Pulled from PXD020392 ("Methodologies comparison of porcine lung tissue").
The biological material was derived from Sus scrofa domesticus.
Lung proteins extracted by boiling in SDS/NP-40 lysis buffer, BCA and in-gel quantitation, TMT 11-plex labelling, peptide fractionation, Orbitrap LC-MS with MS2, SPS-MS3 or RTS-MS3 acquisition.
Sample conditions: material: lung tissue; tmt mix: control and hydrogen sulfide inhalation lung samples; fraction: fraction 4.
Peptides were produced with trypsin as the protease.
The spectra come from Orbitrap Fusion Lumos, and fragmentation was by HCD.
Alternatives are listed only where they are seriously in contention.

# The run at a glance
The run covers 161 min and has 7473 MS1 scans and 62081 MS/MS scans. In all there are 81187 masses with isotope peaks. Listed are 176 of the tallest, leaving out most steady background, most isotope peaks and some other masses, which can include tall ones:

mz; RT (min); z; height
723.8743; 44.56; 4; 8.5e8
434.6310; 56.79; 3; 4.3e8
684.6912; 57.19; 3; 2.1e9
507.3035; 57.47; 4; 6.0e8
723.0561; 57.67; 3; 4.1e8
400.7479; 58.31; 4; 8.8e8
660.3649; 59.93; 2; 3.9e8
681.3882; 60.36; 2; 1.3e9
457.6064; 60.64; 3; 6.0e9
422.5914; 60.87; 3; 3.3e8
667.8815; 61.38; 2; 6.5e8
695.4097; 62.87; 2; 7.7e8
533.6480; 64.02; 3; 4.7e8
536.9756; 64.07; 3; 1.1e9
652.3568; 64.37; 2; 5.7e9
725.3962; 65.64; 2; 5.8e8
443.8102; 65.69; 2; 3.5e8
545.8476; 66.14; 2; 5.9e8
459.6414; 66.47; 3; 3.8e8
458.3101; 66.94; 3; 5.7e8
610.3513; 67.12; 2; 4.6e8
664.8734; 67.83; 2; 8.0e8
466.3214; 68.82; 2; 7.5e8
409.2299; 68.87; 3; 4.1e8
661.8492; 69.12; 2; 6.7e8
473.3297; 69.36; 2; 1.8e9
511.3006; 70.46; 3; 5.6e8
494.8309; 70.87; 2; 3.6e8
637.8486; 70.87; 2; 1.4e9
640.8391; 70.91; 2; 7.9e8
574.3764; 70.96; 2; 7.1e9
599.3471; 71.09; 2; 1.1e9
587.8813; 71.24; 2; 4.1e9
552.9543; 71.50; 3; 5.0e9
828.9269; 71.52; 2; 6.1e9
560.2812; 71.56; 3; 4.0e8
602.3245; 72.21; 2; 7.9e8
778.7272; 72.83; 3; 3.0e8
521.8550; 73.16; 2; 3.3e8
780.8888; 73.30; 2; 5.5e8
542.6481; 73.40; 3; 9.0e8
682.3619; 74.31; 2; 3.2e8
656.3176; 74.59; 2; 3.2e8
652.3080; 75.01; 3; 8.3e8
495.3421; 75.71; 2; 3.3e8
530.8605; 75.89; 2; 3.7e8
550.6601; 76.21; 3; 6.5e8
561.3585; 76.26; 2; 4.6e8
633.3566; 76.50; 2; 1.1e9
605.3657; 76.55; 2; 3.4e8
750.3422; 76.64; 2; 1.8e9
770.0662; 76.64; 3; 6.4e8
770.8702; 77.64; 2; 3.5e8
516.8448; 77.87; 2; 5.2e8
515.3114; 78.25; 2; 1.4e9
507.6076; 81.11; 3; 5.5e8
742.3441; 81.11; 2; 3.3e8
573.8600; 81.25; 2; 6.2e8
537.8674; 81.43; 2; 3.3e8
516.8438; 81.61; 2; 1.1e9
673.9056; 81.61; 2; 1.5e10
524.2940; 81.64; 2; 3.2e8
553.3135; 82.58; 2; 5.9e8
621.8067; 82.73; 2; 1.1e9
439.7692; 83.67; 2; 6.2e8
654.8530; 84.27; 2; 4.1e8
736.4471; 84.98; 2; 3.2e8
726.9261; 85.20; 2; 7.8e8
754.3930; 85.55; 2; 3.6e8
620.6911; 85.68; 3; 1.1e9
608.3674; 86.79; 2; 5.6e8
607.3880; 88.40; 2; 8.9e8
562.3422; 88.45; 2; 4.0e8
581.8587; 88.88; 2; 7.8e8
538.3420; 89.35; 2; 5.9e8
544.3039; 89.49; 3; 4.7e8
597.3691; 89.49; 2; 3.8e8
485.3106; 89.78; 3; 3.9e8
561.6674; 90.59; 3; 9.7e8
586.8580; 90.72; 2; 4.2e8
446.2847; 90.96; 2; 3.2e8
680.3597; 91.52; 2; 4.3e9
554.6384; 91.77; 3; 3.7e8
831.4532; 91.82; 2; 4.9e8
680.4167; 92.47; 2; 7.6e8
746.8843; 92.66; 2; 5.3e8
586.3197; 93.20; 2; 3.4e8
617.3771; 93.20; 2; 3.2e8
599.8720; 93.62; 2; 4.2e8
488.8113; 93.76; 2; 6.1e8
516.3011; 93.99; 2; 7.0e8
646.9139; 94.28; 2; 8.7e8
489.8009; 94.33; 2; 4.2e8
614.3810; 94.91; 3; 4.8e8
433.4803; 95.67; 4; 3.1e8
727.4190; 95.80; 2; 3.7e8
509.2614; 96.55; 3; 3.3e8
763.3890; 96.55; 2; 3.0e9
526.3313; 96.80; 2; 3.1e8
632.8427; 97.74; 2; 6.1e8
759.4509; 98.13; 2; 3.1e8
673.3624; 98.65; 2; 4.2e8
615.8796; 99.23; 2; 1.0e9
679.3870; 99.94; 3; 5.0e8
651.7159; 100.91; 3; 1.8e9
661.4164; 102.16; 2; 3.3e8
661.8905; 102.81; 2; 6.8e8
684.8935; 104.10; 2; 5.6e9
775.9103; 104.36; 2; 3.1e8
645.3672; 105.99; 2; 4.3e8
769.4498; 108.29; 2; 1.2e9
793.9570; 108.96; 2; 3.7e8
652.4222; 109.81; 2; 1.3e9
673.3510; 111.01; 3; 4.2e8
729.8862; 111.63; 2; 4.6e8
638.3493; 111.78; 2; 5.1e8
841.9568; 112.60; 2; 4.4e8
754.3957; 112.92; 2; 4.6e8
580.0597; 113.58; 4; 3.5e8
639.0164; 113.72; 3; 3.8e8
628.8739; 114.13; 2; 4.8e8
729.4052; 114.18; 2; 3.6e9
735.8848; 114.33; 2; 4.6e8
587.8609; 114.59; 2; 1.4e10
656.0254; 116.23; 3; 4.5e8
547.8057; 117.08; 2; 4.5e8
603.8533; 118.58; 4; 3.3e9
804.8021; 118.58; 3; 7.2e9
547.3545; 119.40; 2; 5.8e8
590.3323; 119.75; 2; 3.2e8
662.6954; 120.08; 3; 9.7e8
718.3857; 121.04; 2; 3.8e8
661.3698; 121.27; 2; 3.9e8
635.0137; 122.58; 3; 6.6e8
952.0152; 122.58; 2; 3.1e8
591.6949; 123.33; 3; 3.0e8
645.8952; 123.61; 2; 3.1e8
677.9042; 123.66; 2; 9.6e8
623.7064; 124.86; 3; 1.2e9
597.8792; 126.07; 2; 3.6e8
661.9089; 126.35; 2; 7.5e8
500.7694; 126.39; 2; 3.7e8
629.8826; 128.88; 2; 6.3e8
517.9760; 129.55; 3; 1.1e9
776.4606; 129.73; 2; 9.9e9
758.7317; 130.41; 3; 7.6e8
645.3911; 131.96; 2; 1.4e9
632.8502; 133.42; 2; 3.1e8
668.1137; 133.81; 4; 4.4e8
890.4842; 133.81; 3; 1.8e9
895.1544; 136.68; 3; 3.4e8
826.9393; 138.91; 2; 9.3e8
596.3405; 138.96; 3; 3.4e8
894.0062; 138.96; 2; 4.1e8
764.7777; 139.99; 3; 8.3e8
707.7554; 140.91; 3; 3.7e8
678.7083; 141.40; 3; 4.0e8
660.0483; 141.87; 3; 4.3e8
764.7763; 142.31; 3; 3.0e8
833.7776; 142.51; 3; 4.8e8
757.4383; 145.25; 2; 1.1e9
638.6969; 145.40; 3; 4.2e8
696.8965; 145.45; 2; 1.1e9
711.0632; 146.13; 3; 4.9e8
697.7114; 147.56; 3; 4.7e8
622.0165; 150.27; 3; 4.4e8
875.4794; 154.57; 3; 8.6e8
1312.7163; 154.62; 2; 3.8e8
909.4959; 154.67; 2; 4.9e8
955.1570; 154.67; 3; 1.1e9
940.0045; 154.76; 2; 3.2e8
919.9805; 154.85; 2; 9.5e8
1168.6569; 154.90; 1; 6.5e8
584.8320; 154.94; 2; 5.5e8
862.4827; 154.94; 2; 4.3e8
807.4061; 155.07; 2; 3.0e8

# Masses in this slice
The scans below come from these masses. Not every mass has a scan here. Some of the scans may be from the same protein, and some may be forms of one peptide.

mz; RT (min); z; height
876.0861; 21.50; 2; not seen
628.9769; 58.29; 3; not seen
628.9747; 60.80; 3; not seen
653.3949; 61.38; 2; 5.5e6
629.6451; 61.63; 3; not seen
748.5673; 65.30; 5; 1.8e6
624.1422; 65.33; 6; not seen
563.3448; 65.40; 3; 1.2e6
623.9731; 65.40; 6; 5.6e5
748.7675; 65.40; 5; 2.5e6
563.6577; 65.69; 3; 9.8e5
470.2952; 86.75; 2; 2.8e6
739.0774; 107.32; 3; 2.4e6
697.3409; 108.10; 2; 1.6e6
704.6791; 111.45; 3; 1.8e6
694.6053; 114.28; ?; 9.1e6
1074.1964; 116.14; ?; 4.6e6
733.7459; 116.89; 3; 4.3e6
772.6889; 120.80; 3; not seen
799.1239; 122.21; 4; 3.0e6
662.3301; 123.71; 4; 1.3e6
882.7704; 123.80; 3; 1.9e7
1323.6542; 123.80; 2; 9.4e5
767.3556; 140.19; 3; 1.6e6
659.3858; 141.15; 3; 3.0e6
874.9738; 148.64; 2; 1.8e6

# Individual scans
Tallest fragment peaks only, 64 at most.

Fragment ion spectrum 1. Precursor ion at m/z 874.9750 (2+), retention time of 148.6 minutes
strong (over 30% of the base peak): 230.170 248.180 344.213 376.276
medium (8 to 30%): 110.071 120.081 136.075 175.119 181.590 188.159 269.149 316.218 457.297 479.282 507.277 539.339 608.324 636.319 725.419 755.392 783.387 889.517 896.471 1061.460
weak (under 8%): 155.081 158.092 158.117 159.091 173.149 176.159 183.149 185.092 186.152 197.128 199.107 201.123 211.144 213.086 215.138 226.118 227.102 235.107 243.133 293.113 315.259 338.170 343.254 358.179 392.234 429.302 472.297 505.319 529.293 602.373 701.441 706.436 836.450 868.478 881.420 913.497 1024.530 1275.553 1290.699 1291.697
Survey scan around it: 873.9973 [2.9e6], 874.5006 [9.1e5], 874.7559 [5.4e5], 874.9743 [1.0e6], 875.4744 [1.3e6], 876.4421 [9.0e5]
Peak labels: immonium F (120.081); immonium Y (136.075); immonium W (159.091); whole tag (230.170); a1 (316.218); b1 (344.213); y1 (376.276); a2 (479.282); b2 (507.277); y2 (539.339); a3 (608.324); b3 (636.319); y3 (725.419); a4 (755.392); b4 (783.387); y4-NH3 (836.450); a5 (868.478); b5 (896.471); b6 (1024.530)
Shortlist:
1. [+229.1629]-NYEFLQWYK[+229.1629]: confident, 99%
From: Ribosome-releasing factor 2, mitochondrial (GFM2, A0A4X1SRA1)

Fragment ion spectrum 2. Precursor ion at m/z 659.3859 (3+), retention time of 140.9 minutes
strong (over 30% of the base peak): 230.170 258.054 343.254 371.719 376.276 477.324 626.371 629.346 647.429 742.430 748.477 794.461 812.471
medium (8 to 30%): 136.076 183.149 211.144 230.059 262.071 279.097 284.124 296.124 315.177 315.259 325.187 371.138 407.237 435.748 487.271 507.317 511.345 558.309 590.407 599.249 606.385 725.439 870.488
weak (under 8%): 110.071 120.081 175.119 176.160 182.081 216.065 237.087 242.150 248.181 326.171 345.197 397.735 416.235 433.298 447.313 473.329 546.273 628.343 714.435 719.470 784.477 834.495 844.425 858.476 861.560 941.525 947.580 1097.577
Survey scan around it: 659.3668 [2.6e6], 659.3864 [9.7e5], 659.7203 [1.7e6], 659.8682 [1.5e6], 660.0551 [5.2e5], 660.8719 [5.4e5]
Peak labels: whole tag (230.170); internal LAG (242.150); b1 (345.197); y1 (376.276); b2 (416.235); y2 (477.324); b3 (487.271); b4 (558.309); y3 (590.407); b5 (629.346); y4 (647.429); a6 (714.435); b6 (742.430); y5 (748.477); y6 (861.560); b8 (870.488); b9 (941.525); b11-H2O (1097.577)
Shortlist:
1. [+229.1629]-DAAAALAGASSLTGLTK[+229.1629]: confident, 99%
From: Integrator complex subunit 1 (INTS1, A0A8D1ULP8)

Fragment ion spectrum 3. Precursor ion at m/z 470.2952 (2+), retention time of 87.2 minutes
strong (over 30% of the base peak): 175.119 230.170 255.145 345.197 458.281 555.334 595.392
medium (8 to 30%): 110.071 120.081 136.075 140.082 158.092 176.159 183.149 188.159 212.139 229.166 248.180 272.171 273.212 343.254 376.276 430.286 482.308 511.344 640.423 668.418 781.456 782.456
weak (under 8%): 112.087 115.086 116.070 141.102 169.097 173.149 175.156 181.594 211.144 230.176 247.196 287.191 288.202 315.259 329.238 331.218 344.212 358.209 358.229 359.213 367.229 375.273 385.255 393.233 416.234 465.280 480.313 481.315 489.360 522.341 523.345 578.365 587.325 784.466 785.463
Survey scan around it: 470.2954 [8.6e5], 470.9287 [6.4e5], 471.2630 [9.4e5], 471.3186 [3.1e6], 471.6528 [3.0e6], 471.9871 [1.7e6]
Peak labels: immonium R-NH3 (112.087); y1-NH3 (158.092); y1 (175.119); y2-NH3 (255.145); y2 (272.171); y3 (385.255); y4-NH3 (481.315); b4 (555.334); a5 (640.423); b5 (668.418)
Shortlist:
1. [+42.0106]-SRRLLPR: leaning, 80%
2. [+42.0106]-SRRIIPR: doubtful, 10%
Mass alone cannot separate the I and L versions.
From: Heterogeneous nuclear ribonucleoprotein L (HNRNPL, A0A4X1T2K0)

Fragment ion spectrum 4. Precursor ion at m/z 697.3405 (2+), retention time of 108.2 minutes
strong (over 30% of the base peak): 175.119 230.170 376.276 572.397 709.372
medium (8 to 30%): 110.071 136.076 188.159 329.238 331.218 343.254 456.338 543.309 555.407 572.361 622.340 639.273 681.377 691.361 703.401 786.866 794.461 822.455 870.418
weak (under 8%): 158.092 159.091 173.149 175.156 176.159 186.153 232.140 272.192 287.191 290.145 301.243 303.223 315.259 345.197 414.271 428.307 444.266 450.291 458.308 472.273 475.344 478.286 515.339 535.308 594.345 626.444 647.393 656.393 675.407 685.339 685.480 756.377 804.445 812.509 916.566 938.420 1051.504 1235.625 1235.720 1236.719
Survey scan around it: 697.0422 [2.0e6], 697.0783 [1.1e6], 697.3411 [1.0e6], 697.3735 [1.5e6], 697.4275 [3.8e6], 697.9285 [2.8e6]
Peak labels: immonium Y (136.076); y1-NH3 (158.092); immonium W (159.091); y1 (175.119); whole tag (230.170); b3 (685.339); b4 (756.377); b5 (870.418)
Shortlist:
1. [+229.1629]-YYEANYWR: leaning, 65%
From: Prion-like protein doppel (PRND, A0A286ZPV1), if the peptide is right
Likely also present: [+229.1629]-TFGSSLPVK[+229.1629], charge 2, m/z 697.43; its peaks: y1 (376.276); y2 (475.344); b2 (478.286); b3 (535.308); y3 (572.397); b4 (622.340); y4 (685.480); b5 (709.372); b6 (822.455); y7 (916.566)

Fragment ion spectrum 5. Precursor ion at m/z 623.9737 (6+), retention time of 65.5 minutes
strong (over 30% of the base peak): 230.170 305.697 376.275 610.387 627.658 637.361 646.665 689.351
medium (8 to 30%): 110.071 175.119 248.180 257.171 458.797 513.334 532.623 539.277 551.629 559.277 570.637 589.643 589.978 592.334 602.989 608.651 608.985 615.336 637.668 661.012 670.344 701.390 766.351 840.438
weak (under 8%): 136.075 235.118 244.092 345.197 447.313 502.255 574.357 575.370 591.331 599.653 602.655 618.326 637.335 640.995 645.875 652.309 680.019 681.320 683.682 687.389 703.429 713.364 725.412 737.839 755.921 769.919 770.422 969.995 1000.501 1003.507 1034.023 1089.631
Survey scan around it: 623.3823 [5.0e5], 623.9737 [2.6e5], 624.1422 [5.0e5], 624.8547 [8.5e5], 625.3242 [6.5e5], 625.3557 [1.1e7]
Peak labels: immonium H (110.071); immonium Y (136.075); whole tag (230.170); internal PH (235.118); internal DQ (244.092); y2++ (257.171); y3++ (305.697); y1 (376.275); b4++ (458.797); y6++ (502.255); y2 (513.334); b11+++ (532.623); b12+++ (551.629); y7++ (559.277); b13+++ (570.637); b14+++ (589.643); b14+++ iso1 (589.978); b15+++ (608.651); b15+++ iso1 (608.985); y3 (610.387); b16+++ (627.658); b8++ (637.361); b17+++ (646.665); y9++ (652.309); b18+++ (670.344); b19+++ (689.351); b9++ (701.390); y4 (725.412); y12++ (737.839); y13++ (766.351); b10++ (769.919); b10++ iso1 (770.422); y5 (840.438); y6 (1003.507)
Shortlist:
1. [+229.1629]-LK[+229.1629]TDNAGDQHGGGGGGGAGAAGGGGGENYDDPHK[+229.1629]: confident, 99%
From: Heterogeneous nuclear ribonucleoprotein L (HNRNPL, A0A4X1T2K0)

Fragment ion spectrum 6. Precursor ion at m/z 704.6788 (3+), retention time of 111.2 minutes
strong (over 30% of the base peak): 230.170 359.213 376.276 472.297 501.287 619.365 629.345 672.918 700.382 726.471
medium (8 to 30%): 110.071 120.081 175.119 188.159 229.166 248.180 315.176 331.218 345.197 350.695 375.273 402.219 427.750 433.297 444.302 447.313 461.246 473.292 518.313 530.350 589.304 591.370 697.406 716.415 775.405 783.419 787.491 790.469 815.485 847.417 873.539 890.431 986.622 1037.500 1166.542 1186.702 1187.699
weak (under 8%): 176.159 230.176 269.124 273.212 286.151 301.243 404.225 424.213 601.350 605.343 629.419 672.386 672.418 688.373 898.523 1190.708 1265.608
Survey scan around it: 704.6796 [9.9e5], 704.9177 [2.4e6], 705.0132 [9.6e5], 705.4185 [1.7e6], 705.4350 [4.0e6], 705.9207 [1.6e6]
Peak labels: immonium F (120.081); y1 (175.119); whole tag (230.170); y2-NH3 (286.151); b1 (345.197); b2 (402.219); y4 (461.246); a3 (473.292); b3 (501.287); y5 (589.304); a4 (601.350); b4 (629.345); a5 (672.386); y6 (688.373); b5 (700.382); y7 (775.405); b6-CH4SO (783.419); b6 (847.417); y8 (890.431); y9 (1037.500); y10 (1166.542); y11 (1265.608)
Shortlist:
1. [+229.1629]-N[+0.9840]GVQAM[+15.9949]VEFDSVQSAQR: confident, 99%
From: Heterogeneous nuclear ribonucleoprotein L (HNRNPL, A0A4X1T2K0)

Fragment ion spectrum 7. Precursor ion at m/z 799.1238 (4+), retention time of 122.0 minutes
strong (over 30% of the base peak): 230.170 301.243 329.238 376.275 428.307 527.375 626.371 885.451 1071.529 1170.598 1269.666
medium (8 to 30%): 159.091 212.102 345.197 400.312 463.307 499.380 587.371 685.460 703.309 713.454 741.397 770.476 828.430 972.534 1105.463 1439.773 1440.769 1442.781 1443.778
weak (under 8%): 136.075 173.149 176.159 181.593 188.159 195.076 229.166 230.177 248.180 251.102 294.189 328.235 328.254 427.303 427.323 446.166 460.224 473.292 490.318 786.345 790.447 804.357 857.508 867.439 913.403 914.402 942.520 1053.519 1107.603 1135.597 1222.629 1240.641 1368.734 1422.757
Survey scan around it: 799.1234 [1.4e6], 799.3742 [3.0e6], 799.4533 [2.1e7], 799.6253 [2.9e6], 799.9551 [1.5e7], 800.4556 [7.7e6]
Peak labels: immonium Y (136.075); immonium W (159.091); whole tag (230.170); y3++ (294.189); b1 (345.197); y1 (376.275); b2 (460.224); y2-NH3 (473.292); y2 (490.318); y3 (587.371); b4 (703.309); b5-H2O (786.345); b5 (804.357); y7 (942.520); b7 (1105.463)
Shortlist:
1. [+229.1629]-N[+0.9840]DQDTWDYTNPNLSGQGDPGSNPNK[+229.1629]: fairly confident, 90%
From: Heterogeneous nuclear ribonucleoprotein L (HNRNPL, A0A4X1T2K0)

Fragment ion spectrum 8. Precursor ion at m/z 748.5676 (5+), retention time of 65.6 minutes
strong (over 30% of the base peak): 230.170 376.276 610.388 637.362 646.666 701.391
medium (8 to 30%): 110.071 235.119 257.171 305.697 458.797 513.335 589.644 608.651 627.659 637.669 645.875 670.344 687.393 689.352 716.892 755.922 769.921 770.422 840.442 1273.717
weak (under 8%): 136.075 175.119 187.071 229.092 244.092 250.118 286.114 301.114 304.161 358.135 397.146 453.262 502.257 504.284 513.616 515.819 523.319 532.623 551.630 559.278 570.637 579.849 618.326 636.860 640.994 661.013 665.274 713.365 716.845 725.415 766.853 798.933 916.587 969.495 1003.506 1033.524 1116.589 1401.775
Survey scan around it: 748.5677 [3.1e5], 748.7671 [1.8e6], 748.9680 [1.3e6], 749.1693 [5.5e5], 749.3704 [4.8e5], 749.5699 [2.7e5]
Same neutral mass as scan 5, in a different charge state and at about the same time. Recurring here: that scan's y2++, y3, y3++, y4, y5, y6, y6++ and y7++.
Peak labels: immonium H (110.071); immonium Y (136.075); internal GE (187.071); internal GGGG (229.092); whole tag (230.170); internal PH (235.119); internal DQ (244.092); y2++ (257.171); internal DNA (301.114); y3++ (305.697); internal DNAG (358.135); y1 (376.276); b4++ (458.797); y6++ (502.257); y2 (513.335); b10+++ (513.616); b5++ (515.819); b11+++ (532.623); b12+++ (551.630); y7++ (559.278); b13+++ (570.637); b7++ (579.849); b14+++ (589.644); b15+++ (608.651); y3 (610.388); b16+++ (627.659); b8++ (637.362); b17+++ (646.666); b18+++ (670.344); b19+++ (689.352); b9++ (701.391); y4 (725.415); b10++ (769.921); b10++ iso1 (770.422); y5 (840.442); b4 (916.587); b17++ (969.495); y6 (1003.506); b19++ (1033.524); b8 (1273.717); b9 (1401.775)
Shortlist:
1. [+229.1629]-LK[+229.1629]TDNAGDQHGGGGGGGAGAAGGGGGENYDDPHK[+229.1629]: confident, 99%
From: Heterogeneous nuclear ribonucleoprotein L (HNRNPL, A0A4X1T2K0)

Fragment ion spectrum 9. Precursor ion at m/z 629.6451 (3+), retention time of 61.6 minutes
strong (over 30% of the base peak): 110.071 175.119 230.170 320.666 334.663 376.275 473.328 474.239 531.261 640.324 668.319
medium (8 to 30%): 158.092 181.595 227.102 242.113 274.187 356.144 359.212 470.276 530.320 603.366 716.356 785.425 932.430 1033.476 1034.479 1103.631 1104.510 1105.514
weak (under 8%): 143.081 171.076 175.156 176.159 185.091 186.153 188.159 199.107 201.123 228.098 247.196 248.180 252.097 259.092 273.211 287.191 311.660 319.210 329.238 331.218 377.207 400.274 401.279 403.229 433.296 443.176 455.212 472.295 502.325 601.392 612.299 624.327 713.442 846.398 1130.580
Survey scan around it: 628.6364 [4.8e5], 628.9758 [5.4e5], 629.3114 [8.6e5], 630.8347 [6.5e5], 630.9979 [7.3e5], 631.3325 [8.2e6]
Peak labels: immonium H (110.071); y1-NH3 (158.092); y1 (175.119); whole tag (230.170); y2 (274.187); a1 (331.218); b4++ (334.663); internal PEE (356.144); b1 (359.212); y3 (403.229); internal ESPE (443.176); internal PEEV (455.212); b2 (474.239); b3 (531.261); y5-NH3 (612.299); a4 (640.324); b4 (668.319); y6 (716.356); y8 (932.430); y9 (1033.476); y9 iso1 (1034.479); y10 (1104.510); y10 iso1 (1105.514)
Shortlist:
1. [+229.1629]-EN[+0.9840]GHIATSESPEEVR as its M+2 isotope: fairly confident, 90%
From: Reticulon (RTN1, A0A4X1WD33)

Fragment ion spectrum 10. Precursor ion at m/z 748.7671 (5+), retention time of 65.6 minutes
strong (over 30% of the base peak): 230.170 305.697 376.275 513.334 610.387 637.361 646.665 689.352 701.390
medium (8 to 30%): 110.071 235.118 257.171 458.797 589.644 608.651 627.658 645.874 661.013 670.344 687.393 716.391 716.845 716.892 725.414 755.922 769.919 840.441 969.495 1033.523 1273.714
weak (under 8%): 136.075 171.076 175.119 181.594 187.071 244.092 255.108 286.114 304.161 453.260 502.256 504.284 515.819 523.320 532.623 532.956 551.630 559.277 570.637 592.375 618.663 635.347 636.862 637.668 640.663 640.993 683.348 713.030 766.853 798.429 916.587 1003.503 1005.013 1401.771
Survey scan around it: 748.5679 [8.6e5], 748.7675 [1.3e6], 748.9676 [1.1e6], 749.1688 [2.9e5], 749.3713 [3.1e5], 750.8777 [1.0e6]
Peak labels: immonium H (110.071); immonium Y (136.075); internal GE (187.071); whole tag (230.170); internal PH (235.118); internal DQ (244.092); y2++ (257.171); y3++ (305.697); y1 (376.275); b4++ (458.797); y6++ (502.256); y2 (513.334); b5++ (515.819); b11+++ (532.623); b11+++ iso1 (532.956); b12+++ (551.630); y7++ (559.277); b13+++ (570.637); b14+++ (589.644); y3-H2O (592.375); b15+++ (608.651); y3 (610.387); b16+++ (627.658); b8++ (637.361); b17+++ (646.665); b18+++ (670.344); b19+++ (689.352); b9++ (701.390); b20+++ (713.030); y4 (725.414); b10++ (769.919); b11++ (798.429); y5 (840.441); b4 (916.587); b17++ (969.495); y6 (1003.503); b18++ (1005.013); b19++ (1033.523); b8 (1273.714); b9 (1401.771)
Shortlist:
1. [+229.1629]-LK[+229.1629]TDNAGDQHGGGGGGGAGAAGGGGGENYDDPHK[+229.1629] as its M+1 isotope: confident, 98%
From: Heterogeneous nuclear ribonucleoprotein L (HNRNPL, A0A4X1T2K0)

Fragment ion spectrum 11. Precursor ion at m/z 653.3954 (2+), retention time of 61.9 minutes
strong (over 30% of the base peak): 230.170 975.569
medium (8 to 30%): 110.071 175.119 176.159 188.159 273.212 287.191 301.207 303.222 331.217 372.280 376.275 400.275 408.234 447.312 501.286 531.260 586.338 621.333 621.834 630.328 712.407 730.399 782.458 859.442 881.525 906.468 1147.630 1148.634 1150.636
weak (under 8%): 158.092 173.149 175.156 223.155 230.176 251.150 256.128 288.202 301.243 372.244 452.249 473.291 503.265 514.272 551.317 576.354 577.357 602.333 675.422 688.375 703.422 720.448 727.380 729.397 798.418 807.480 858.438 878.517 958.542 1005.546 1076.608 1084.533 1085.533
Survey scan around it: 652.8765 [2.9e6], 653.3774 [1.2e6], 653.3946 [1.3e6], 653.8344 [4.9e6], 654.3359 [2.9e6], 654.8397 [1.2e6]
Peak labels: immonium H (110.071); y1-NH3 (158.092); y1 (175.119); whole tag (230.170); internal PAS (256.128); y2 (288.202); a1 (303.222); b1 (331.217); a2 (400.275); y3-NH3 (408.234); internal PASPV (452.249); internal PASPVV (551.317); b4 (586.338); y6-NH3 (703.422); y6 (720.448); b6 (782.458); y7 (807.480); y8 (878.517); b7 (881.525); y9-NH3 (958.542); y9 (975.569)
Shortlist:
1. [+229.1629]-TPASPVVHIR: confident, 99%
From: Heterogeneous nuclear ribonucleoprotein L (HNRNPL, A0A4X1T2K0)
Likely also present: [+229.1629]-AAEEVEAK[+229.1629], charge 2, m/z 652.88; its peaks: b2 (372.244); y1 (376.275); y2 (447.312); b3 (501.286); y3 (576.354); b4 (630.328); y4 (675.422); b5 (729.397); b6 (858.438)

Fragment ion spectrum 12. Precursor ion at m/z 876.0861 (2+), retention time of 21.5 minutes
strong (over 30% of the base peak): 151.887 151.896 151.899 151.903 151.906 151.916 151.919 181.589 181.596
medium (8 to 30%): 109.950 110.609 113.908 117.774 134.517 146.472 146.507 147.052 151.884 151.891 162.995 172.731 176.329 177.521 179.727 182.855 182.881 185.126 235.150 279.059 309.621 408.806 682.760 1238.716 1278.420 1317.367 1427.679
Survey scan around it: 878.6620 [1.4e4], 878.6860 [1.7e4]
Peak labels: no assignments
Shortlist: no confident match

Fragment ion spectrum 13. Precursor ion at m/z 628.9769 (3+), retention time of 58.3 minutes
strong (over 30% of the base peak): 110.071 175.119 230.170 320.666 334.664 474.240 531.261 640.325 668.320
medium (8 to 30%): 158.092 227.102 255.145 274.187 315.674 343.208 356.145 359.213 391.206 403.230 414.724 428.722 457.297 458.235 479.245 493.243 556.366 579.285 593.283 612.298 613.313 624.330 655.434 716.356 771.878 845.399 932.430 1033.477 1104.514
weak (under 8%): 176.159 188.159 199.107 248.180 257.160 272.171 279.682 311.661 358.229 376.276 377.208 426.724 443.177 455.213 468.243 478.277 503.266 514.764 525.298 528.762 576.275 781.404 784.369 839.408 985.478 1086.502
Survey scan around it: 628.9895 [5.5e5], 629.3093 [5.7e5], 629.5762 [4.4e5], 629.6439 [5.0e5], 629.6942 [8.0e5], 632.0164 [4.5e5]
Peak labels: immonium H (110.071); y1-NH3 (158.092); y1 (175.119); internal PE-CO (199.107); internal PE (227.102); whole tag (230.170); y2-NH3 (257.160); y2 (274.187); b4++ (334.664); internal PEE (356.145); b1 (359.213); b5++ (391.206); y3 (403.230); b6++ (426.724); internal ESPE (443.177); internal PEEV (455.213); b7-H2O++ (468.243); b2 (474.240); a3 (503.266); b3 (531.261); b9-H2O++ (576.275); y5-NH3 (612.298); a4 (640.325); b4 (668.320); y6 (716.356); b5 (781.404); y7 (845.399); y8 (932.430); y9 (1033.477); y10-H2O (1086.502); y10 (1104.514)
Shortlist:
1. [+229.1629]-EN[+0.9840]GHIATSESPEEVR: confident, 99%
From: Reticulon (RTN1, A0A4X1WD33)

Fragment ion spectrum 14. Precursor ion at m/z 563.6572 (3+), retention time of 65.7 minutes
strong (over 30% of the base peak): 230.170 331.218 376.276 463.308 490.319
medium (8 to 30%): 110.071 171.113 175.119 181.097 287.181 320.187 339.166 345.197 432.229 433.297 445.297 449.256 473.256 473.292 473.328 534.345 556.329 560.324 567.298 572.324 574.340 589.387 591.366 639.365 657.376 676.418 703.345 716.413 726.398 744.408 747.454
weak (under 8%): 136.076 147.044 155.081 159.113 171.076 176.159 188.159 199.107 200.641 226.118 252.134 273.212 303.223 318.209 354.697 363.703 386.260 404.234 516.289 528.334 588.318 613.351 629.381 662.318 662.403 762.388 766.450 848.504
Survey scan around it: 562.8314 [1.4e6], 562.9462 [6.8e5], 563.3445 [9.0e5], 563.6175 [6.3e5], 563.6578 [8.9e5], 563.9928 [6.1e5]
Peak labels: whole tag (230.170); a1 (303.223); b1 (331.218); y1 (376.276); y2-NH3 (473.292); y2 (490.319); a3 (528.334); b3 (556.329); y3 (589.387); a4 (629.381); b4-H2O (639.365); b4 (657.376); y4 (676.418); a5 (716.413); b5-H2O (726.398); b5 (744.408); y5 (747.454); y6 (848.504)
Shortlist:
1. [+229.1629]-TPQTSPTASVNK[+229.1629]: confident, 99%
From: Ribosome-releasing factor 2, mitochondrial (GFM2, A0A4X1SRA1)

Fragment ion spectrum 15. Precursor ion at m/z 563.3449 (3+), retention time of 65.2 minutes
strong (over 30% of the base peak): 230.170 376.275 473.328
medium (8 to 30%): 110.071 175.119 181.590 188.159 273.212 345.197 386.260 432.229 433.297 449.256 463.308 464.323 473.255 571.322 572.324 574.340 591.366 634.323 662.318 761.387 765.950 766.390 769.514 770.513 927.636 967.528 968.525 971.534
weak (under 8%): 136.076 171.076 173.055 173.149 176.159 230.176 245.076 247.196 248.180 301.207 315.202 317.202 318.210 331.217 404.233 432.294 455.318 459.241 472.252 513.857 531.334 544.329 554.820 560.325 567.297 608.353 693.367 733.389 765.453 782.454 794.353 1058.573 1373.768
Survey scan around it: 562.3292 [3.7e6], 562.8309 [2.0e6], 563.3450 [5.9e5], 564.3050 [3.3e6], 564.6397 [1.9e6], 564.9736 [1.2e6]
Peak labels: whole tag (230.170); a1 (317.202); b1 (345.197); y1 (376.275); a2 (404.233); b2 (432.229); y2-H2O (455.318); y4++ (464.323); y2 (473.328); y5++ (513.857); b7++ (608.353); a4 (634.323); b4 (662.318); a5 (733.389); b5 (761.387); y4 (927.636)
Shortlist:
1. [+229.1629]-DSTEVPK[+229.1629]PK[+229.1629]: confident, 99%
From: Integrator complex subunit 1 (INTS1, A0A8D1ULP8)

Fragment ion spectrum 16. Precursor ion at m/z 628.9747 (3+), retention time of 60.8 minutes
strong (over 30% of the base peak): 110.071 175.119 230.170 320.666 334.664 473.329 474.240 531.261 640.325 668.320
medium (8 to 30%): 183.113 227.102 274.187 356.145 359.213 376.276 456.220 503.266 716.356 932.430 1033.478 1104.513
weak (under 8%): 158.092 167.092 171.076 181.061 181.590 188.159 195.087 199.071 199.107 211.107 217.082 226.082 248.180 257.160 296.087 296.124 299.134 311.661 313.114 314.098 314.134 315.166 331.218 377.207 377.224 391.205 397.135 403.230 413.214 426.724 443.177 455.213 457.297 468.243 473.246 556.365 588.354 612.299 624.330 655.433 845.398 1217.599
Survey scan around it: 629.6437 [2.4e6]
The same precursor as scan 13, but 3 min later. Recurring here: scan 13's y1, y2, y3, y6, y7, y8, y9 and y10.
Peak labels: immonium H (110.071); y1-NH3 (158.092); internal GH-CO (167.092); y1 (175.119); internal GH (195.087); internal SE-H2O (199.071); internal PE-CO (199.107); internal SE (217.082); internal PE (227.102); whole tag (230.170); y2-NH3 (257.160); y2 (274.187); internal ESP-H2O (296.124); internal ESP (314.134); y5++ (315.166); a1 (331.218); b4++ (334.664); internal PEE (356.145); b1 (359.213); b5++ (391.205); y3 (403.230); b6++ (426.724); internal ESPE (443.177); internal PEEV (455.213); b7-H2O++ (468.243); b2 (474.240); a3 (503.266); b3 (531.261); y5-NH3 (612.299); a4 (640.325); b4 (668.320); y6 (716.356); y7 (845.398); y8 (932.430); y9 (1033.478); y10 (1104.513); y11 (1217.599)
Shortlist:
1. [+229.1629]-EN[+0.9840]GHIATSESPEEVR: confident, 99%
From: Reticulon (RTN1, A0A4X1WD33)

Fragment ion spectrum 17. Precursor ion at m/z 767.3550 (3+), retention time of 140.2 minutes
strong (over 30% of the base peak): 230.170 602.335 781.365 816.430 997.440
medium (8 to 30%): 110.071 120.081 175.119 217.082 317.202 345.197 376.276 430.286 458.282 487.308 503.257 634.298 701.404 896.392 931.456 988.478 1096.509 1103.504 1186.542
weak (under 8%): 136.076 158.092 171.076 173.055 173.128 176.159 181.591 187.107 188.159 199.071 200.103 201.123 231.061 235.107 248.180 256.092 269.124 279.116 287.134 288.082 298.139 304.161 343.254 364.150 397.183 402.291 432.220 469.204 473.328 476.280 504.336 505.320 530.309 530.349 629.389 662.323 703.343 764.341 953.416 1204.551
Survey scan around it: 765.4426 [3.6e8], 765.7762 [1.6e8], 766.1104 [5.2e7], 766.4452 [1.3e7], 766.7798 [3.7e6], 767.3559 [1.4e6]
Peak labels: immonium F (120.081); y1-NH3 (158.092); internal GD (173.055); internal TV-CO (173.128); y1 (175.119); internal DT-H2O (199.071); internal AQ (200.103); internal TV (201.123); internal DT (217.082); whole tag (230.170); internal DD (231.061); internal FM (279.116); y2-NH3 (287.134); internal DDG (288.082); y2 (304.161); b1 (317.202); internal TDF (364.150); a2 (402.291); b2 (430.286); y3 (432.220); b3 (487.308); y4 (503.257); b4 (602.335); y5 (634.298); b5 (701.404); y6-NH3 (764.341); y6 (781.365); b6 (816.430); y7 (896.392); b7 (931.456); b8 (988.478); y8 (997.440); y9 (1096.509); b9 (1103.504); b10-H2O (1186.542); b10 (1204.551)
Shortlist:
1. [+229.1629]-SLGDVDDGDTVTDFMAQER: confident, 99%
From: Ribosome-releasing factor 2, mitochondrial (GFM2, A0A4X1SRA1)

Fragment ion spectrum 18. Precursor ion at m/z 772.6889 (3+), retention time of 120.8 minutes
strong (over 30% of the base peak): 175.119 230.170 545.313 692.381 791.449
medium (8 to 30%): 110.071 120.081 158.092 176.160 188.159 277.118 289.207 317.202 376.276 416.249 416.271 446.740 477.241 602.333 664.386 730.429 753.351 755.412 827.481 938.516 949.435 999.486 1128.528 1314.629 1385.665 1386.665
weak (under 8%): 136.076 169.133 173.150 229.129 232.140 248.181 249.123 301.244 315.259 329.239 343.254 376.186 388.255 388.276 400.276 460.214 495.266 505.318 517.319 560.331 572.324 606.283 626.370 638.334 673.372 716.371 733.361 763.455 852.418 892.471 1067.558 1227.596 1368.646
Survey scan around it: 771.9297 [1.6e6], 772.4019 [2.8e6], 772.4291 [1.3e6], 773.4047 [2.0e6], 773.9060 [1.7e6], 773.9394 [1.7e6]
Against scan 17, this peptide measures about 16.00 Da heavier. Shared peaks include scan 17's b1, b4 and y1.
Peak labels: immonium F (120.081); y1-NH3 (158.092); y1 (175.119); whole tag (230.170); a1 (289.207); b1 (317.202); b4 (602.333); y6-CH4SO (733.361); y8-CH4SO (949.435); b12-H2O (1386.665)
Shortlist:
1. [+229.1629]-SLGDVDDGDTVTDFM[+15.9949]AQER: tentative, 60%
From: Ribosome-releasing factor 2, mitochondrial (GFM2, A0A4X1SRA1), if the peptide is right

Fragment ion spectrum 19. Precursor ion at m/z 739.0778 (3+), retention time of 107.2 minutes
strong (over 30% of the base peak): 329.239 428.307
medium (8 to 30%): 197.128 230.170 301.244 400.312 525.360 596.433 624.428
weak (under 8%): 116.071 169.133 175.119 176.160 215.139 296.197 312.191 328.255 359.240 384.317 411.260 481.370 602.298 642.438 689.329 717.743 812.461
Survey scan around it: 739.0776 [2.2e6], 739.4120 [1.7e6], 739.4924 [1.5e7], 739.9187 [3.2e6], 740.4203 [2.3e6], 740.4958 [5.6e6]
Peak labels: y1 (175.119); whole tag (230.170); y3 (359.240); b3 (602.298); b4 (689.329); prec-CH4SO+++ (717.743); y8 (812.461)
Shortlist:
1. [+229.1629]-EQDSPLM[+15.9949]K[+229.1629]PGALDAIR: fairly confident, 90%
From: Reticulon (RTN1, A0A4X1WD33)

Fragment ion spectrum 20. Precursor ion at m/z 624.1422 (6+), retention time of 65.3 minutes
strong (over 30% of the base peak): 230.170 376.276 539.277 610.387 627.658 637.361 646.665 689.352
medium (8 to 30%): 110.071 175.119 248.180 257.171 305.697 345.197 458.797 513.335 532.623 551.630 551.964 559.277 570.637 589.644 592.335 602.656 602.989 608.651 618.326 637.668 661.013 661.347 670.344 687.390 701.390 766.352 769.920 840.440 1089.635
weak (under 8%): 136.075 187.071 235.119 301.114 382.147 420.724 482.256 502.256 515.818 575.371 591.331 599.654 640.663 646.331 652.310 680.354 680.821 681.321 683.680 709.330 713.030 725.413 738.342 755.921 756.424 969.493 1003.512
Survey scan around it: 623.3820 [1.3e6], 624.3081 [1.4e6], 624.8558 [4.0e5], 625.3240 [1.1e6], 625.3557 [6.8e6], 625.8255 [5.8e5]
Peak labels: immonium H (110.071); immonium Y (136.075); internal GE (187.071); whole tag (230.170); internal PH (235.119); y2++ (257.171); internal DNA (301.114); y3++ (305.697); y1 (376.276); y5++ (420.724); b4++ (458.797); y6++ (502.256); y2 (513.335); b5++ (515.818); b11+++ (532.623); b12+++ (551.630); b12+++ iso1 (551.964); y7++ (559.277); b13+++ (570.637); b14+++ (589.644); b15+++ (608.651); y3 (610.387); b16+++ (627.658); b8++ (637.361); b17+++ (646.665); y9++ (652.310); b18+++ (670.344); y10++ (680.821); y10++ iso1 (681.321); b19+++ (689.352); b9++ (701.390); y11++ (709.330); b20+++ (713.030); y4 (725.413); y13++ (766.352); b10++ (769.920); y5 (840.440); b17++ (969.493); y6 (1003.512)
Shortlist:
1. [+229.1629]-LK[+229.1629]TDNAGDQHGGGGGGGAGAAGGGGGENYDDPHK[+229.1629] as its M+1 isotope: confident, 99%
From: Heterogeneous nuclear ribonucleoprotein L (HNRNPL, A0A4X1T2K0)

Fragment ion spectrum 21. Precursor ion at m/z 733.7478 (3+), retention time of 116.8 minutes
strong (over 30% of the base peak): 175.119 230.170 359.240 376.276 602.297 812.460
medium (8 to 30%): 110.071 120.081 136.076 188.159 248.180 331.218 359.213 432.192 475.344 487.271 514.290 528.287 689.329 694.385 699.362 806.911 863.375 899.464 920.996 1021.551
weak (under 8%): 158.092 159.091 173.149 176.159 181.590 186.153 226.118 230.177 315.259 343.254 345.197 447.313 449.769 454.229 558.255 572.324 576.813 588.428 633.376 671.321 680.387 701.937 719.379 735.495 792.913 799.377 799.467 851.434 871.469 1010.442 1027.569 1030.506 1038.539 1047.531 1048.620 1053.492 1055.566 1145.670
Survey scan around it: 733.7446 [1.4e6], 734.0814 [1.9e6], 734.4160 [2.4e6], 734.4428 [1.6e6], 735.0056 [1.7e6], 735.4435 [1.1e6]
Relative to scan 19, the neutral mass is about 15.99 Da lighter. Recurring here: that scan's b3, b4, y1, y3 and y8.
Peak labels: y1-NH3 (158.092); y1 (175.119); internal PGA (226.118); whole tag (230.170); a1 (331.218); b1 (359.213); y3 (359.240); internal PGALD (454.229); b2 (487.271); b3 (602.297); b4-H2O (671.321); b4 (689.329); b8++ (694.385); y13++ (799.467); y8 (812.460); a6 (871.469); b6 (899.464); b13++ (920.996); b7 (1030.506)
Shortlist:
1. [+229.1629]-EQDSPLMK[+229.1629]PGALDAIR: confident, 99%
From: Reticulon (RTN1, A0A4X1WD33)
Likely also present: [+229.1629]-DTNRPLEPPSEFIVK[+229.1629], charge 3, m/z 734.08; its peaks: y1 (376.276); y2 (475.344); y3 (588.428); y4 (735.495); y7 (1048.620); b7 (1055.566); y8 (1145.670)

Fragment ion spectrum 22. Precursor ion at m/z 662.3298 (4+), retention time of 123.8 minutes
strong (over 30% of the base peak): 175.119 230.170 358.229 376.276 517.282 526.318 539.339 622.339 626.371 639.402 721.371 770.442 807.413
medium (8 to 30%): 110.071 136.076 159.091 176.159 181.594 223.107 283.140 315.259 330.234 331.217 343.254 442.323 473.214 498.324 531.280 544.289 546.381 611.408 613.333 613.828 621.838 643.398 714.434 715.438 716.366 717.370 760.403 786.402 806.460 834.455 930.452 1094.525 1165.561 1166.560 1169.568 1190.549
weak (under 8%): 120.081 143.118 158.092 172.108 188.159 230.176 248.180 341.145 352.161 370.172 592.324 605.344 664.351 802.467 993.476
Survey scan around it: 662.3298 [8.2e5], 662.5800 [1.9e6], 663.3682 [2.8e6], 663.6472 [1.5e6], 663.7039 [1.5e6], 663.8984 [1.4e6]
Peak labels: immonium Y (136.076); whole tag (230.170); internal PGQ (283.140); a1 (330.234); b1 (358.229); internal PGQS (370.172); y1 (376.276); a3 (498.324); b3 (526.318); y2 (539.339); a4 (611.408); y3 (626.371); b4 (639.402); b5 (770.442); y4 (786.402); y6 (930.452)
Shortlist:
1. [+229.1629]-QPAIMPGQSYGLEDGSC[+57.0215]SYK[+229.1629]: fairly confident, 90%
From: Heterogeneous nuclear ribonucleoprotein L (HNRNPL, A0A4X1T2K0)
Likely also present: [+229.1629]-TADFGIWER, charge 2, m/z 662.35; its peaks: y1 (175.119); b3 (517.282); b4 (664.351); b5 (721.371); y6 (807.413); b6 (834.455); y8 (993.476)

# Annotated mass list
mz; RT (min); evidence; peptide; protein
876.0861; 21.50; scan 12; no label; -
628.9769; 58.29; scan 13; [+229.1629]-EN[+0.9840]GHIATSESPEEVR; RTN1
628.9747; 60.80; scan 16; [+229.1629]-EN[+0.9840]GHIATSESPEEVR; RTN1
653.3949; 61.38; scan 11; [+229.1629]-TPASPVVHIR; HNRNPL
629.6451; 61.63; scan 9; [+229.1629]-EN[+0.9840]GHIATSESPEEVR as its M+2 isotope; RTN1
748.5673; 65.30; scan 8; [+229.1629]-LK[+229.1629]TDNAGDQHGGGGGGGAGAAGGGGGENYDDPHK[+229.1629]; HNRNPL
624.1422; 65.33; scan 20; [+229.1629]-LK[+229.1629]TDNAGDQHGGGGGGGAGAAGGGGGENYDDPHK[+229.1629] as its M+1 isotope; HNRNPL
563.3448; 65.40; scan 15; [+229.1629]-DSTEVPK[+229.1629]PK[+229.1629]; INTS1
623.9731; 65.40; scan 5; [+229.1629]-LK[+229.1629]TDNAGDQHGGGGGGGAGAAGGGGGENYDDPHK[+229.1629]; HNRNPL
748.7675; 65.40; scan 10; [+229.1629]-LK[+229.1629]TDNAGDQHGGGGGGGAGAAGGGGGENYDDPHK[+229.1629] as its M+1 isotope; HNRNPL
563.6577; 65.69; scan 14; [+229.1629]-TPQTSPTASVNK[+229.1629]; GFM2
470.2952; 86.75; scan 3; [+42.0106]-SRRLLPR (I or L uncertain); HNRNPL
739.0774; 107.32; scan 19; [+229.1629]-EQDSPLM[+15.9949]K[+229.1629]PGALDAIR; RTN1
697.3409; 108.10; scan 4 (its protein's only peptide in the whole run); [+229.1629]-YYEANYWR (uncertain); PRND, if the peptide is right (rests on one peptide)
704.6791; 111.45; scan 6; [+229.1629]-N[+0.9840]GVQAM[+15.9949]VEFDSVQSAQR; HNRNPL
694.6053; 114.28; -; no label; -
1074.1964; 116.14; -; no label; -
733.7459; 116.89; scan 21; [+229.1629]-EQDSPLMK[+229.1629]PGALDAIR; RTN1
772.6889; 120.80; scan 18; [+229.1629]-SLGDVDDGDTVTDFM[+15.9949]AQER (uncertain); GFM2, if the peptide is right
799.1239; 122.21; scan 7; [+229.1629]-N[+0.9840]DQDTWDYTNPNLSGQGDPGSNPNK[+229.1629]; HNRNPL
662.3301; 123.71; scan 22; [+229.1629]-QPAIMPGQSYGLEDGSC[+57.0215]SYK[+229.1629]; HNRNPL
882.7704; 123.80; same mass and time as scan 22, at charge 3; [+229.1629]-QPAIMPGQSYGLEDGSC[+57.0215]SYK[+229.1629]; HNRNPL
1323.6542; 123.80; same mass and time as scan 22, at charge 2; [+229.1629]-QPAIMPGQSYGLEDGSC[+57.0215]SYK[+229.1629]; HNRNPL
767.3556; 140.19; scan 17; [+229.1629]-SLGDVDDGDTVTDFMAQER; GFM2
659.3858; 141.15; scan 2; [+229.1629]-DAAAALAGASSLTGLTK[+229.1629]; INTS1
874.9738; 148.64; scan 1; [+229.1629]-NYEFLQWYK[+229.1629]; GFM2

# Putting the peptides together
- Scans 1, 14 and 17: 3 peptides of Ribosome-releasing factor 2, mitochondrial (GFM2, A0A4X1SRA1). These scans cover residues 357-368, 593-611 and 850-858 of its 1271 residues. Scan 18 may belong here too.
- Scans 2 and 15: 2 peptides of Integrator complex subunit 1 (INTS1, A0A8D1ULP8). These scans cover residues 60-76 and 1319-1327 of its 2191 residues.
- Scans 3, 5, 6, 7, 8, 10, 11, 20 and 22: 6 peptides of Heterogeneous nuclear ribonucleoprotein L (HNRNPL, A0A4X1T2K0). These scans cover residues 2-8, 61-104, 227-243, 275-299 and 490-509 of its 623 residues.
- Scans 9, 13, 16, 19 and 21: 2 peptides of Reticulon (RTN1, A0A4X1WD33). These scans cover residues 130-144 and 484-499 of its 770 residues.